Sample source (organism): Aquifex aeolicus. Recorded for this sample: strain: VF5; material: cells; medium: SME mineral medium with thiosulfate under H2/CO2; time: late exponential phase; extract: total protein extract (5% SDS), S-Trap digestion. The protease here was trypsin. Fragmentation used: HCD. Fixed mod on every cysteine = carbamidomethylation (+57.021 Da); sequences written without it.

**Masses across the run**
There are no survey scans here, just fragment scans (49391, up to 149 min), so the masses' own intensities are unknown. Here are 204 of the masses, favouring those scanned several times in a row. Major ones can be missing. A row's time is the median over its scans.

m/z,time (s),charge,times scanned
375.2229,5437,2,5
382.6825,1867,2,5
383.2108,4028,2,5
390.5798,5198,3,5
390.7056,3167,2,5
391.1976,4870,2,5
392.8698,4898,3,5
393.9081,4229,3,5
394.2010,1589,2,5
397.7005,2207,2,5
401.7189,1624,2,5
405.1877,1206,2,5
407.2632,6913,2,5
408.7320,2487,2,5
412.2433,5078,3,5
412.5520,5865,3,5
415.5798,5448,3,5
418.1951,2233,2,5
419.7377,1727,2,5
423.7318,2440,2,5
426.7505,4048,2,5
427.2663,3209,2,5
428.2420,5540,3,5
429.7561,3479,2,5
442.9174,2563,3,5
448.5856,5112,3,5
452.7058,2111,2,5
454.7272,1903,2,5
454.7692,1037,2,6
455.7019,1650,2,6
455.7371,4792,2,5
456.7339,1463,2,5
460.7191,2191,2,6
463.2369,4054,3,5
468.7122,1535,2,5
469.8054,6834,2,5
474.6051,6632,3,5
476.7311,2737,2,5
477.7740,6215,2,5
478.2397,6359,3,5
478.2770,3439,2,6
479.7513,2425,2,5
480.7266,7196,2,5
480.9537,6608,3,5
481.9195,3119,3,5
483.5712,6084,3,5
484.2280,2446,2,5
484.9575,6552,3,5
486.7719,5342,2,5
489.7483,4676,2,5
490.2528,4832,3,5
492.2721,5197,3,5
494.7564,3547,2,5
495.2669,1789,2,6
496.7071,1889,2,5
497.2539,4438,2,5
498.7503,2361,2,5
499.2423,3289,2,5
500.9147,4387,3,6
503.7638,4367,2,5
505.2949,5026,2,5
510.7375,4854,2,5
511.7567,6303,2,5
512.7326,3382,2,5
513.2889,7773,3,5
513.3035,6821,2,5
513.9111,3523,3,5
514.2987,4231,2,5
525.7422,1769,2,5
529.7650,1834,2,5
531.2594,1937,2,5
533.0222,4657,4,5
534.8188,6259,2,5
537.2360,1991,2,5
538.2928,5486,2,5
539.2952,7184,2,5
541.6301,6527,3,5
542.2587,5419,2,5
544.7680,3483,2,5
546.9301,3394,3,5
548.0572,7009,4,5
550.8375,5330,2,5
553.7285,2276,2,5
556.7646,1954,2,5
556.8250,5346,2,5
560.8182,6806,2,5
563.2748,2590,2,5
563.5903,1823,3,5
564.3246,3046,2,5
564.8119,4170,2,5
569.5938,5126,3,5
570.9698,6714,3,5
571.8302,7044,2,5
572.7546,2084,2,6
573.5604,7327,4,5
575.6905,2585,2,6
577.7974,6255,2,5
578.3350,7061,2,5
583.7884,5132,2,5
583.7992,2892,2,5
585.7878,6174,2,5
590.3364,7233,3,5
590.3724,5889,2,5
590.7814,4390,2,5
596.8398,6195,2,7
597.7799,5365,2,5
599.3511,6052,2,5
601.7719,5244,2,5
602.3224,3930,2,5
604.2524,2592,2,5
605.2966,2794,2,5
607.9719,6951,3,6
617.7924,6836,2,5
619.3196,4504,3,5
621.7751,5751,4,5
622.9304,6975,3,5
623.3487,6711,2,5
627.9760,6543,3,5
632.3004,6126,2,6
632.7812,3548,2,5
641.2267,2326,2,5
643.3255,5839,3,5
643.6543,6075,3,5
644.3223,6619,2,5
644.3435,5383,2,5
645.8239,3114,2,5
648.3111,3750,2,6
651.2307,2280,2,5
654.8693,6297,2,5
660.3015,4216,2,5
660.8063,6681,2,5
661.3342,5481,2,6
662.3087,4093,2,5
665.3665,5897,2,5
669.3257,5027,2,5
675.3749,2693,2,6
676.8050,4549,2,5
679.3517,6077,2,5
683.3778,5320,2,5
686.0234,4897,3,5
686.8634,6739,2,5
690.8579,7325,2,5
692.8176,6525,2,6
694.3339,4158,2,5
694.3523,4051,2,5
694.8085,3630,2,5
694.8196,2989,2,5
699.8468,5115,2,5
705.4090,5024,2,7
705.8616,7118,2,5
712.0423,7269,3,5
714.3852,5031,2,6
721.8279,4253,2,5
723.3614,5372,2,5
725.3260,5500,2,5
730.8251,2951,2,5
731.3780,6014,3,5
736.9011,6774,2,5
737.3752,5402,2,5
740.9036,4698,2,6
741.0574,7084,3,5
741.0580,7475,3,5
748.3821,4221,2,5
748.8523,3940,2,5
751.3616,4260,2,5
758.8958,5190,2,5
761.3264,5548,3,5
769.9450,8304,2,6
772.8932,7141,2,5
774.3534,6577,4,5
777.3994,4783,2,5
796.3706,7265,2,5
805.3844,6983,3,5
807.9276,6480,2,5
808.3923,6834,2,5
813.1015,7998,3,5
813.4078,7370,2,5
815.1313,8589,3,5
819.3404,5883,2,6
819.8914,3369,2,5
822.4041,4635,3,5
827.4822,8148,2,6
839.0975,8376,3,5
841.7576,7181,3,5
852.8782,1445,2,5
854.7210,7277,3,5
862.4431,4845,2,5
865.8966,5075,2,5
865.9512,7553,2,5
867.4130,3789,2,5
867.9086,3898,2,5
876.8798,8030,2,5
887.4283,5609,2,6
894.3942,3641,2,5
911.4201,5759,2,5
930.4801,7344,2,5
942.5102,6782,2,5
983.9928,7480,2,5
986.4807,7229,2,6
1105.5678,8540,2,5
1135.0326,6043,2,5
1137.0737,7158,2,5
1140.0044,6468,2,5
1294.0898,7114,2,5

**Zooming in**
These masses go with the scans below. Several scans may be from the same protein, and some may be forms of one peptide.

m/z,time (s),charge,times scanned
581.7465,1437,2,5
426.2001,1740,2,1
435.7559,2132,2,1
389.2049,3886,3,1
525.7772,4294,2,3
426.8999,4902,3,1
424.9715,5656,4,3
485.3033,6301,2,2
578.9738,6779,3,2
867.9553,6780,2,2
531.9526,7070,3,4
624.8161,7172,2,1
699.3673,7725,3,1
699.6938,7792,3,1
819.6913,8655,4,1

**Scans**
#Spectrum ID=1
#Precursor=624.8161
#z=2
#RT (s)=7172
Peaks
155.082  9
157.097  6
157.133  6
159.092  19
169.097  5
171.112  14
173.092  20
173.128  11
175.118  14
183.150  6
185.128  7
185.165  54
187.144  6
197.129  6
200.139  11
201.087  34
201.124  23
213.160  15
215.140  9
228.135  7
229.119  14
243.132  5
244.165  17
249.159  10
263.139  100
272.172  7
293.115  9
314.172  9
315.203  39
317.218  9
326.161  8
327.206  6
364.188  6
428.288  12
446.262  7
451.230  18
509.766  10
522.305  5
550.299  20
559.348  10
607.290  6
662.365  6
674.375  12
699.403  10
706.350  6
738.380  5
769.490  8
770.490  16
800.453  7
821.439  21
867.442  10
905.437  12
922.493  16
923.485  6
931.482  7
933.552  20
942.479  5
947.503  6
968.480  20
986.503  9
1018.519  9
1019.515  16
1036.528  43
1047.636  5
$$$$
Annotated peaks:
- y2 +PF, 263.139
- y3 +T, 364.188
- b2 +AI, 185.128
- b3 +E, 314.172
- b4 +H, 451.230
- b5 +V, 550.299
- b7 +TS, 738.380
- b9 +FT, 986.503
- b8-H2O, 867.442
- b9-H2O, 968.480
- a2, 157.133
- a5, 522.305
Proposed sequence: AIEHVTSFTPF
Confidence: 99%
Alternatives: none

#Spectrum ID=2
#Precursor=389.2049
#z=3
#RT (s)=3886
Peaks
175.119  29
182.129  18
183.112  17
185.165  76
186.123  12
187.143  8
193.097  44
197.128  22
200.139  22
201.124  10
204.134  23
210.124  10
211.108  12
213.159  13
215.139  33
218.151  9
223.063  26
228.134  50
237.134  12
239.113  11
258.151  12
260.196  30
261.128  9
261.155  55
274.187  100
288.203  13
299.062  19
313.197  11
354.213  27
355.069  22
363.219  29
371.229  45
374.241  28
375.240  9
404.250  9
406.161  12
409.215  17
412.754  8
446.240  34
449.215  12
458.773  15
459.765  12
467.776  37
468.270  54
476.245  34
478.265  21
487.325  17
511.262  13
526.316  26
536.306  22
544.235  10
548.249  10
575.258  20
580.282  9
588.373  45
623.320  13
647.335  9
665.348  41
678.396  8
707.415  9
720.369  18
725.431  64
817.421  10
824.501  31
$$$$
Annotated peaks:
- y1 +R, 175.119
- y2 +V, 274.187
- y4 +SD, 476.245
- y5 +F, 623.320
- y6 +P, 720.369
- y7 +P, 817.421
- y7(2+), 409.215
- b4, 446.240
- a2, 193.097
Proposed sequence: GYKPPFSDVR
Confidence: 99%
Alternatives: none

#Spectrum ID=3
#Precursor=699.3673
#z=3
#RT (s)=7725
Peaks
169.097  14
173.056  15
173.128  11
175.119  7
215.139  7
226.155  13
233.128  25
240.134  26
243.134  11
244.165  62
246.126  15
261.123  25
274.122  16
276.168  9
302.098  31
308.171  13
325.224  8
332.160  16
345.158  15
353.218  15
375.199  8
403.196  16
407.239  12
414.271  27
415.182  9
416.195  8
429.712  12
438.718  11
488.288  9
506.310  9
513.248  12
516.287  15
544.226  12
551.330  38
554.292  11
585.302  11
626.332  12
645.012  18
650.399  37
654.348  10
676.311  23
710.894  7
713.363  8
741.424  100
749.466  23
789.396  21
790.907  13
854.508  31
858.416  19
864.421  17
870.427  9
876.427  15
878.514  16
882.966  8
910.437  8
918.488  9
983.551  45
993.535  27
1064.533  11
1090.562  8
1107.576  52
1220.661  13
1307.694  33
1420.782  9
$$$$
Annotated peaks:
- y2 +PK, 244.165
- y4 +GL, 414.271
- y5 +H, 551.330
- y5(2+), 276.168
- y6 +V, 650.399
- y7 +V, 749.466
- y8 +E, 878.514
- y9 +D, 993.535
- y10 +N, 1107.576
- y10(2+), 554.292
- y11 +I, 1220.661
- y12 +S, 1307.694
- y12(2+), 654.348
- y13 +I, 1420.782
- y13(2+), 710.894
- y14(2+) +C, 790.907
- y16(2+) +AL, 882.966
- y17(2+) +A, 918.488
- y18(3+) +P, 645.012
- b2 +YP, 261.123
- b3 +A, 332.160
- b4 +A, 403.196
- b6 +LC, 676.311
- b7 +I, 789.396
- b8 +S, 876.427
- b16(2+), 870.427
- y2-H2O, 226.155
- b8-H2O, 858.416
- a2, 233.128
- internal PA, 169.097
- internal PAA, 240.134
- internal LC-CO, 246.126
- internal LC, 274.122
- internal HGL, 308.171
- internal ALC, 345.158
- internal PAAL, 353.218
- internal VHGL, 407.239
- internal AALC, 416.195
- internal PAALC, 513.248
- internal PAALCI, 626.332
Proposed sequence: YPAALCISINDEVVHGLPK
Confidence: 95%
Alternatives: PYAALCISINDEVVHGLPK (prob. 5%)

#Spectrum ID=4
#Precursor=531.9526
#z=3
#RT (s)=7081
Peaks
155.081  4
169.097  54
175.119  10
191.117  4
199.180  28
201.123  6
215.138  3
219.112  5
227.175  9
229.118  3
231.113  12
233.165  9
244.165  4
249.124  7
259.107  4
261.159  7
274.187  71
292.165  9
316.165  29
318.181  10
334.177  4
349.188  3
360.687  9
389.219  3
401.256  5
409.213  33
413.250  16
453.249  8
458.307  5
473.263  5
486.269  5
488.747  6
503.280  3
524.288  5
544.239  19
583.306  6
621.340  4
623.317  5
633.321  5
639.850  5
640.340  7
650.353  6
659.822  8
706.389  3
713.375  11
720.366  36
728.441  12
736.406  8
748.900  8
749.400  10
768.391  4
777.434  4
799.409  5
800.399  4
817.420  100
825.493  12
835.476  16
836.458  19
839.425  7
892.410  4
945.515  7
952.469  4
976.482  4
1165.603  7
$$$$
Compared with scan 2, the neutral mass is about 428.24 Da heavier. Recurring here: scan 2's y1, y2, y5, y6, y7 and y7(2+).
Annotated peaks:
- y1 +R, 175.119
- y2 +V, 274.187
- y3 +D, 389.219
- y5 +FS, 623.317
- y6 +P, 720.366
- y6(2+), 360.687
- y7 +P, 817.420
- y7(2+), 409.213
- y8 +K, 945.515
- y8(2+), 473.263
- y10 +GY, 1165.603
- y10(2+), 583.306
- y11(2+) +L, 639.850
- y12(2+) +F, 713.375
- y13(2+) +A, 748.900
- b2 +PA, 169.097
- b3 +F, 316.165
- b5 +LG, 486.269
- b7 +YK, 777.434
- y7-H2O, 799.409
- y7-NH3, 800.399
- internal AF-CO, 191.117
- internal AF, 219.112
- internal FL-CO, 233.165
- internal FL, 261.159
- internal YK, 292.165
- internal FLG, 318.181
- internal LGY, 334.177
- internal GYK, 349.188
- internal PPFSD, 544.239
- y13(2+) isotope, 749.400
Proposed sequence: PAFLGYKPPFSDVR
Confidence: 99%
Alternatives: none

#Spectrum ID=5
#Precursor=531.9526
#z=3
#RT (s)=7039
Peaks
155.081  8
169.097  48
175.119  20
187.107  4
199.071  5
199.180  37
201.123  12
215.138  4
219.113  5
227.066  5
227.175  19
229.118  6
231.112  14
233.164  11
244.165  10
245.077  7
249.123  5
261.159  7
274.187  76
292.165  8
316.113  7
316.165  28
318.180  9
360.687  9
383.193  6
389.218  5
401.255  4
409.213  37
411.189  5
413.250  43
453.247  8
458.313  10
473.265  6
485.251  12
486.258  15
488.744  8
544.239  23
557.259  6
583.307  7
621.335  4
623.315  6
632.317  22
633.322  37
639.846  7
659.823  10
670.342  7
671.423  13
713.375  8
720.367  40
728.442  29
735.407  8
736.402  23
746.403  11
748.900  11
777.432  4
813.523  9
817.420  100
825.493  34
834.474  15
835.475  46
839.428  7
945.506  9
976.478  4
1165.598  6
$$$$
The same precursor as scan 4. Recurring here: scan 4's y7(2+), y8, y8(2+), y10, y10(2+), y11(2+), y12(2+) and y13(2+).
Annotated peaks:
- y1 +R, 175.119
- y2 +V, 274.187
- y3 +D, 389.218
- y5 +FS, 623.315
- y6 +P, 720.367
- y6(2+), 360.687
- y7 +P, 817.420
- y7(2+), 409.213
- y8 +K, 945.506
- y8(2+), 473.265
- y10 +GY, 1165.598
- y10(2+), 583.307
- y11(2+) +L, 639.846
- y12(2+) +F, 713.375
- y13(2+) +A, 748.900
- b2 +PA, 169.097
- b3 +F, 316.165
- b7, 777.432
- internal AF, 219.113
- internal FL-CO, 233.164
- internal FL, 261.159
- internal YK, 292.165
- internal FLG, 318.180
- internal PPFSD, 544.239
Proposed sequence: PAFLGYKPPFSDVR
Confidence: 99%
Alternatives: none

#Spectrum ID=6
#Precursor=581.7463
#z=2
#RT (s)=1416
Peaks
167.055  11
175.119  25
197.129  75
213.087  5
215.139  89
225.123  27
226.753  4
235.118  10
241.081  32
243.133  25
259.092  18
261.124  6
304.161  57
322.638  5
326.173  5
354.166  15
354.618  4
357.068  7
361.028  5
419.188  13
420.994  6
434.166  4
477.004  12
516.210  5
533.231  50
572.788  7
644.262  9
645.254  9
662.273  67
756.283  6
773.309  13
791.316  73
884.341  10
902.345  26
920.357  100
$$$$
Annotated peaks:
- y1 +R, 175.119
- y2 +E, 304.161
- y3 +D, 419.188
- y4 +N, 533.231
- y5 +E, 662.273
- y6 +E, 791.316
- y7 +E, 920.357
- b2 +EL, 243.133
- y5-H2O, 644.262
- y5-H2O(2+), 322.638
- y6-H2O, 773.309
- y7-H2O, 902.345
- b2-H2O, 225.123
- b3-H2O, 354.166
- a2, 215.139
- internal EE-H2O, 241.081
- internal EE, 259.092
Proposed sequence: ELEEENDER
Confidence: 99%
Alternatives: none

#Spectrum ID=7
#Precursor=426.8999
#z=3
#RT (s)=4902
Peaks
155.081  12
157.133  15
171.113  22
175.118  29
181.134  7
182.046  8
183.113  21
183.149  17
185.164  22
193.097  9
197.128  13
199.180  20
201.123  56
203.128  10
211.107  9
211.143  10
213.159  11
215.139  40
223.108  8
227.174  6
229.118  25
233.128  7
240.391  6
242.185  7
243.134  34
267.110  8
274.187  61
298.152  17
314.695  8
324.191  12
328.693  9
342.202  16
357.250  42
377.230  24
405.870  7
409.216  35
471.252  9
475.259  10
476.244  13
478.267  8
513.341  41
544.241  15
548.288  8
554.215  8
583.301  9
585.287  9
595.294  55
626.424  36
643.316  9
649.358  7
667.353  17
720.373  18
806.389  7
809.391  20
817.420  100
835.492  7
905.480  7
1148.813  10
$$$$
Against scan 2, the neutral mass is about 113.09 Da heavier. Recurring here: that scan's y1, y2, y4, y6, y7 and y7(2+).
Annotated peaks:
- y1 +R, 175.118
- y2 +V, 274.187
- y4 +SD, 476.244
- y6 +PF, 720.373
- y7 +P, 817.420
- y7(2+), 409.216
- y10(2+) +GYK, 583.301
- b2 +LG, 171.113
- b6(2+), 328.693
- internal PPFSD, 544.241
Proposed sequence: LGYKPPFSDVR
Confidence: 99%
Alternatives: none

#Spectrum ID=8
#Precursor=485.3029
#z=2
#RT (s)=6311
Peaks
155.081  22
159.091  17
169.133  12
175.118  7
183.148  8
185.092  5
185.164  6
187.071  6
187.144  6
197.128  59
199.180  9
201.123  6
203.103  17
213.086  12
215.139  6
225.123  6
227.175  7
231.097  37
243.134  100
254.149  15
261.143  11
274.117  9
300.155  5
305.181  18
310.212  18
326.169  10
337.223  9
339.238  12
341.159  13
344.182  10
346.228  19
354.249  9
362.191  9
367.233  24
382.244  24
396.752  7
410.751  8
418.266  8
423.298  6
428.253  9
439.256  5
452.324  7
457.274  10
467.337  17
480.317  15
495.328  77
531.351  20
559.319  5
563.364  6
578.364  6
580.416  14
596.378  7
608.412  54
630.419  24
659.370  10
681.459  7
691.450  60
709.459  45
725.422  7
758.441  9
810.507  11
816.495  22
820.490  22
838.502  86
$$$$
Annotated peaks:
- y2 +EL, 261.143
- y3 +T, 362.191
- b4, 382.244
- b5 +I, 495.328
- b6 +L, 608.412
- b7 +T, 709.459
- b8 +E, 838.502
- y2-H2O, 243.134
- y3-H2O, 344.182
- b7-H2O, 691.450
- b7-H2O(2+), 346.228
- b8-H2O, 820.490
- b8-H2O(2+), 410.751
- a4, 354.249
- a6, 580.416
- a8, 810.507
- internal GP, 155.081
- internal PV-CO, 169.133
- internal LT-CO, 187.144
- internal PV, 197.128
- internal IL-CO, 199.180
- internal TE-CO, 203.103
- internal TE-H2O, 213.086
- internal LT, 215.139
- internal IL, 227.175
- internal TE, 231.097
- internal GPV, 254.149
- internal PVI, 310.212
- internal GPVI, 367.233
- internal PVIL, 423.298
Proposed sequence: KGPVILTEL
Confidence: 99%
Alternatives: none

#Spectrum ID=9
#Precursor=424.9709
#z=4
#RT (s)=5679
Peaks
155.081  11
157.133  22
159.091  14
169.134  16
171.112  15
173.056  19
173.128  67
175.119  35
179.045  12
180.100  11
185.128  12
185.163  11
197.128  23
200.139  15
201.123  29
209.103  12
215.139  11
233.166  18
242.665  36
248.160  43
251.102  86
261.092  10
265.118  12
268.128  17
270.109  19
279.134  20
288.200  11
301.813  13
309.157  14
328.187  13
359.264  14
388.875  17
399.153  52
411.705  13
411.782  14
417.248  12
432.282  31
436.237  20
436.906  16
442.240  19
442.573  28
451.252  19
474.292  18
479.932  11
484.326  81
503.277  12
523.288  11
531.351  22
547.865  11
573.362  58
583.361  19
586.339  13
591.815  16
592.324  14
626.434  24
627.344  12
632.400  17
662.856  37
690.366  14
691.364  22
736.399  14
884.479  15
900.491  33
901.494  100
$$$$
Annotated peaks:
- y2 +TK, 248.160
- y4 +AI, 432.282
- y5 +V, 531.351
- y6 +T, 632.400
- y9(2+) +FEH, 523.288
- y10(2+) +H, 591.815
- y11(2+) +A, 627.344
- y12(2+) +A, 662.856
- y12(3+), 442.240
- y13(3+) +L, 479.932
- b2 +DG, 173.056
- y12(3+) isotope, 442.573
Proposed sequence: DGSLAAHFEHTVAITK
Confidence: 99%
Alternatives: none

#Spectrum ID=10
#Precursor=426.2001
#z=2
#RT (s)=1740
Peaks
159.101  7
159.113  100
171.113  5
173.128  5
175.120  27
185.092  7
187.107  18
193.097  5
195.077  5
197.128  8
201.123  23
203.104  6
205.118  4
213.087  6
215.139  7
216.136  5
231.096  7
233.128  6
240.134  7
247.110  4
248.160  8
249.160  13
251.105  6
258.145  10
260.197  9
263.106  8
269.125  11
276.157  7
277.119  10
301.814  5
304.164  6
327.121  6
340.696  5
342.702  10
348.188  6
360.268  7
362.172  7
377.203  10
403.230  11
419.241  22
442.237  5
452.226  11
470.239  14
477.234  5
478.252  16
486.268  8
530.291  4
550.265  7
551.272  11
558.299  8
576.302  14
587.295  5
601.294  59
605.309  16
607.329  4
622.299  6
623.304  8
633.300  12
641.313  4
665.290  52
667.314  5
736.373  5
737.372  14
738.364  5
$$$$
Annotated peaks: nothing assigned
Proposed sequence: unidentified

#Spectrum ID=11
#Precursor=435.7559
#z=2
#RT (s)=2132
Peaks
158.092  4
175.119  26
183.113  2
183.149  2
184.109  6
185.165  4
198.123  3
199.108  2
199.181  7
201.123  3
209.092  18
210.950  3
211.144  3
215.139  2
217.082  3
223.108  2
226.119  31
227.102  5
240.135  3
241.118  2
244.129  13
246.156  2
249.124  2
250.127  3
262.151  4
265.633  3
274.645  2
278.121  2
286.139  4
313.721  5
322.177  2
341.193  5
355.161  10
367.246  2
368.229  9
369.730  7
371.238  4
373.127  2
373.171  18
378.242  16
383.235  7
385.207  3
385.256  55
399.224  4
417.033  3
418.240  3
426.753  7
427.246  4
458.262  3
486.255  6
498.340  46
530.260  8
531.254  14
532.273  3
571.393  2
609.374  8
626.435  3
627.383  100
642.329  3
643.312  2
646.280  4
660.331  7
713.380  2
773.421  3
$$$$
Annotated peaks:
- y1 +R, 175.119
- y3 +PL, 385.256
- y4 +I, 498.340
- y5 +E, 627.383
- y6(2+) +K, 378.242
- b2 +DK, 244.129
- b3 +E, 373.171
- b4 +I, 486.255
- y1-NH3, 158.092
- y3-H2O, 367.246
- y3-NH3, 368.229
- y5-H2O, 609.374
- y6-NH3(2+), 369.730
- b2-H2O, 226.119
- b2-NH3, 227.102
- b3-H2O, 355.161
- a4, 458.262
- precursor-H2O(2+), 426.753
- precursor-NH3(2+), 427.246
- internal IP-CO, 183.149
- internal IP, 211.144
Proposed sequence: DKEIPLR
Confidence: 99%
Alternatives: none

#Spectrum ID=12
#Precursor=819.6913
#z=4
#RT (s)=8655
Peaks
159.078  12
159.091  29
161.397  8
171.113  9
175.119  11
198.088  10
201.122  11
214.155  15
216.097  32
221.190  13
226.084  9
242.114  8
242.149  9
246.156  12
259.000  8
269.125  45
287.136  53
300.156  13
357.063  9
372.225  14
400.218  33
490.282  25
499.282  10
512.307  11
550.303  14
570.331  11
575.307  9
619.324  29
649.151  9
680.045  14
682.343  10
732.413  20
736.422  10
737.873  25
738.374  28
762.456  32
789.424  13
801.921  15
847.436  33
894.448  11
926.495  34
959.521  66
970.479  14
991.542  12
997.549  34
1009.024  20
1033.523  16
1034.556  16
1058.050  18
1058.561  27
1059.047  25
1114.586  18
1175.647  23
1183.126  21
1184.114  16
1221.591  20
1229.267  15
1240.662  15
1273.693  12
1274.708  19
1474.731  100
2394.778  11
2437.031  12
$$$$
Annotated peaks:
- y1 +R, 175.119
- y2 +A, 246.156
- y4 +MI, 490.282
- y5 +E, 619.324
- y6 +L, 732.413
- y7 +D, 847.436
- y8 +W, 1033.523
- y10 +ST, 1221.591
- y13 +PGV, 1474.731
- y13(2+), 737.873
- y14(2+) +K, 801.921
- y19(2+), 1058.050
- y20(2+) +I, 1114.586
- y21(2+) +H, 1183.126
- y25(3+), 926.495
- y26(3+) +V, 959.521
- b2 +AS, 159.078
- b3 +Q, 287.136
- b4 +I, 400.218
- b5 +V, 499.282
- b6 +A, 570.331
- b29(3+), 1034.556
- b3-H2O, 269.125
- b7-NH3, 682.343
- a4, 372.225
- internal VA, 171.113
- internal SQ-H2O, 198.088
- internal QI-CO, 214.155
- internal SQ, 216.097
- internal QI, 242.149
- internal VAE, 300.156
- immonium W, 159.091
- y13(2+) isotope, 738.374
- y19(2+) isotope, 1058.561
Proposed sequence: ASQIVAEVLHIVAENVKPGVSTWDLEMIAR
Confidence: 99%
Alternatives: none

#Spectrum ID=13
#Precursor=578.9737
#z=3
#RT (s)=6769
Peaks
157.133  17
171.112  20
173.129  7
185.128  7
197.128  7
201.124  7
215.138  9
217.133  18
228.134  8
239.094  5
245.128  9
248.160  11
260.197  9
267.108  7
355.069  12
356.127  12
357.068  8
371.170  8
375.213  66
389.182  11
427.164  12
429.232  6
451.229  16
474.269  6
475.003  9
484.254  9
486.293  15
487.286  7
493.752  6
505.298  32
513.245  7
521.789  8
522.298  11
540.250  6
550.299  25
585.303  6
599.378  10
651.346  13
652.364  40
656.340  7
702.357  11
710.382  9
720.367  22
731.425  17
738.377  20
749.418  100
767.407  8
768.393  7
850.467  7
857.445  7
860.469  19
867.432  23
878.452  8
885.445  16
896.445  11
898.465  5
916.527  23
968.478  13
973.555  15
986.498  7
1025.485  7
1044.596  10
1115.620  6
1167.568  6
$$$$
Compared with scan 1, this peptide measures about 486.28 Da heavier. Shared peaks include that scan's b2, b4, b5, b7 and b9. Moved by the same mass: that scan's y2 to 749.418 (y7 here), y3 to 850.467 (y8 here).
Annotated peaks:
- y2 +TK, 248.160
- y5 +GSI, 505.298
- y6 +F, 652.364
- y7 +P, 749.418
- y7(2+), 375.213
- y8 +T, 850.467
- b2 +AI, 185.128
- b4 +EH, 451.229
- b5 +V, 550.299
- b6 +T, 651.346
- b7 +S, 738.377
- b8 +F, 885.445
- b9 +T, 986.498
- b9(2+), 493.752
- y5-H2O, 487.286
- b7-H2O, 720.367
- b8-H2O, 867.432
- b9-H2O, 968.478
- a2, 157.133
- a7, 710.382
- a8, 857.445
- internal VT-CO, 173.129
- internal IT-H2O, 197.128
- internal VT, 201.124
- internal IT, 215.138
- internal PF-CO, 217.133
- internal PF, 245.128
- internal EH, 267.108
- internal PFGS, 389.182
Proposed sequence: AIEHVTSFTPFGSITK
Confidence: 99%
Alternatives: none

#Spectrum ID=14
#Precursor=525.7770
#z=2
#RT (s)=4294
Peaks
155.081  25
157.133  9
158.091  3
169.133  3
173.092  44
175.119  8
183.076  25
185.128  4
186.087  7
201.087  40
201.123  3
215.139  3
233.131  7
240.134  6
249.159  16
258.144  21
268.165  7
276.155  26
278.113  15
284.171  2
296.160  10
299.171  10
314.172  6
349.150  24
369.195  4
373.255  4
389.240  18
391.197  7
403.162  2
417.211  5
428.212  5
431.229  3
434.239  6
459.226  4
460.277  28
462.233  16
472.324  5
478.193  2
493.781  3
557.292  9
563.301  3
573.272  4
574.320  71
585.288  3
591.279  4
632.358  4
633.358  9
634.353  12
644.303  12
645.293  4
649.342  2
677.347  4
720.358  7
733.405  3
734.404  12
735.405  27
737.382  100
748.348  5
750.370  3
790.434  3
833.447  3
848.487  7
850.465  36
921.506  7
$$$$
Annotated peaks:
- y2 +EK, 276.155
- y3 +I, 389.240
- y4 +A, 460.277
- y5 +N, 574.320
- y6 +Y, 737.382
- y6(2+), 369.195
- y7 +L, 850.465
- y8 +A, 921.506
- b2 +EA, 201.087
- b3 +L, 314.172
- b5 +YN, 591.279
- y2-H2O, 258.144
- y5-NH3, 557.292
- y6-NH3, 720.358
- y7-NH3, 833.447
- b2-H2O, 183.076
- b3-H2O, 296.160
- b4-H2O, 459.226
- b5-H2O, 573.272
- b6-H2O, 644.303
- b6-NH3, 645.293
- a2, 173.092
- internal AL-CO, 157.133
- internal NA-CO, 158.091
- internal AL, 185.128
- internal NA, 186.087
- internal YN, 278.113
- internal NAI, 299.171
- internal YNA, 349.150
- internal LYN, 391.197
- internal NAIE, 428.212
- internal ALYN, 462.233
Proposed sequence: EALYNAIEK
Confidence: 99%
Alternatives: none

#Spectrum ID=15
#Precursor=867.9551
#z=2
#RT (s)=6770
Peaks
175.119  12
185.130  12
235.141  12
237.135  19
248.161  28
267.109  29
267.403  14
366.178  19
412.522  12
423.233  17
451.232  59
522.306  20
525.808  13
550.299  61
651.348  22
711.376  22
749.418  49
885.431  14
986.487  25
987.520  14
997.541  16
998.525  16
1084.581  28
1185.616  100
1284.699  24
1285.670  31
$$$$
Same neutral mass as scan 13, in a different charge state and at about the same time. Recurring here: scan 13's b2, b4, b5, b6, b8, b9, y2 and y7.
Annotated peaks:
- y2 +TK, 248.161
- y7, 749.418
- y9 +FT, 997.541
- y10 +S, 1084.581
- y11 +T, 1185.616
- y12 +V, 1284.699
- y13(2+) +H, 711.376
- b2 +AI, 185.130
- b4 +EH, 451.232
- b5 +V, 550.299
- b6 +T, 651.348
- b8 +SF, 885.431
- b9 +T, 986.487
- a4, 423.233
- a5, 522.306
- internal HV, 237.135
- internal EH, 267.109
- internal EHV, 366.178
Proposed sequence: AIEHVTSFTPFGSITK
Confidence: 99%
Alternatives: none

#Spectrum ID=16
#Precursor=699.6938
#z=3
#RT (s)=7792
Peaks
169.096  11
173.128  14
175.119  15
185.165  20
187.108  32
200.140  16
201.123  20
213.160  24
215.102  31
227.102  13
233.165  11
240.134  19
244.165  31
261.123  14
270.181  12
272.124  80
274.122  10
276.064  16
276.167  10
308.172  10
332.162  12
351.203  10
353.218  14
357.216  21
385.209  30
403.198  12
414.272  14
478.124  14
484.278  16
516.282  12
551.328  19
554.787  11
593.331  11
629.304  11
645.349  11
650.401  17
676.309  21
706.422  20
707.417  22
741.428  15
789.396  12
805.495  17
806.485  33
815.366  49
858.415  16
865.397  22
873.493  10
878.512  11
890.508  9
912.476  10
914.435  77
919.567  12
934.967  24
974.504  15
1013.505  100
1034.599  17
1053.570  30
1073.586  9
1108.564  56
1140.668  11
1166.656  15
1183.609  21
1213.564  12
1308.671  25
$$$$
Against scan 3, this peptide measures about 0.98 Da heavier. Shared peaks include scan 3's b6, b7, y2, y4, y5, y5(2+), y6 and y8. Moved by the same mass, divided by the ion's charge: that scan's y10 to 1108.564, y10(2+) to 554.787, y12 to 1308.671.
Annotated peaks:
- y2 +PK, 244.165
- y4 +GL, 414.272
- y5 +H, 551.328
- y5(2+), 276.167
- y6 +V, 650.401
- y8 +EV, 878.512
- y10 +N[Deamidated]D, 1108.564
- y10(2+), 554.787
- y12 +SI, 1308.671
- b2 +YP, 261.123
- b3 +A, 332.162
- b4 +A, 403.198
- b5 +L, 516.282
- b6 +C, 676.309
- b7 +I, 789.396
- b8-H2O, 858.415
- internal PAA, 240.134
- internal HGL, 308.172
- internal PAAL, 353.218
Proposed sequence: YPAALCISIN[Deamidated]DEVVHGLPK
Confidence: 95%
Alternatives: none

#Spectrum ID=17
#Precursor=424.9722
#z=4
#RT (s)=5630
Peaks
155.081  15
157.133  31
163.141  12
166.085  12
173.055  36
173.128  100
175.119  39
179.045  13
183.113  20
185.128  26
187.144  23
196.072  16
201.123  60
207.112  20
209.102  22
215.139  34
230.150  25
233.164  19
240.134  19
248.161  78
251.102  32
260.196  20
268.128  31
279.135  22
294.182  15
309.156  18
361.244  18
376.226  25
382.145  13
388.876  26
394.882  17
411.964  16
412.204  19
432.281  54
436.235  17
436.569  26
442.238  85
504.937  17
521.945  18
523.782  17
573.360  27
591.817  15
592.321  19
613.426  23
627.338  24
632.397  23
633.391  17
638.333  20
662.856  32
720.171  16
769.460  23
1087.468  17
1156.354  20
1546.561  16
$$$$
Same precursor as scan 9. Shared peaks include scan 9's b2, y2, y4, y6, y10(2+), y11(2+), y12(2+) and y12(3+).
Annotated peaks:
- y2 +TK, 248.161
- y3 +I, 361.244
- y4 +A, 432.281
- y6 +TV, 632.397
- y7 +H, 769.460
- y10(2+) +HFE, 591.817
- y10(3+), 394.882
- y11(2+) +A, 627.338
- y12(2+) +A, 662.856
- y12(3+), 442.238
- b2 +DG, 173.055
- y2-H2O, 230.150
- y7-H2O(2+), 376.226
- y10(2+) isotope, 592.321
Proposed sequence: DGSLAAHFEHTVAITK
Confidence: 99%
Alternatives: none

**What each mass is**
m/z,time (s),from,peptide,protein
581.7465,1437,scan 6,ELEEENDER,xanB
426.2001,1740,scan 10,unassigned,-
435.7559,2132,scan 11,DKEIPLR,xanB
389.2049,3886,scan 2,GYKPPFSDVR,map
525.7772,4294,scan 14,EALYNAIEK,map
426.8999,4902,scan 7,LGYKPPFSDVR,map
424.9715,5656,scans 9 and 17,DGSLAAHFEHTVAITK,map
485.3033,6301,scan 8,KGPVILTEL,map
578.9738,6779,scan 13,AIEHVTSFTPFGSITK,xanB
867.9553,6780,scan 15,AIEHVTSFTPFGSITK,xanB
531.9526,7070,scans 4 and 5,PAFLGYKPPFSDVR,map
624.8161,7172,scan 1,AIEHVTSFTPF,xanB
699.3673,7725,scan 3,YPAALCISINDEVVHGLPK,map
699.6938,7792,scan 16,YPAALCISIN[Deamidated]DEVVHGLPK,map
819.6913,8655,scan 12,ASQIVAEVLHIVAENVKPGVSTWDLEMIAR,map

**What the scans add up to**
- Scans 1, 6, 11, 13 and 15: 4 peptides of mannose-1-phosphate guanylyltransferase (xanB, O66852). These scans cover residues 335-359 and 376-382 of its 453 residues.
- Scans 2, 3, 4, 5, 7, 8, 9, 12, 14, 16 and 17: 8 peptides of Methionine aminopeptidase (map, O66489). These scans cover residues 17-46, 56-88, 136-144 and 234-258 of its 258 residues.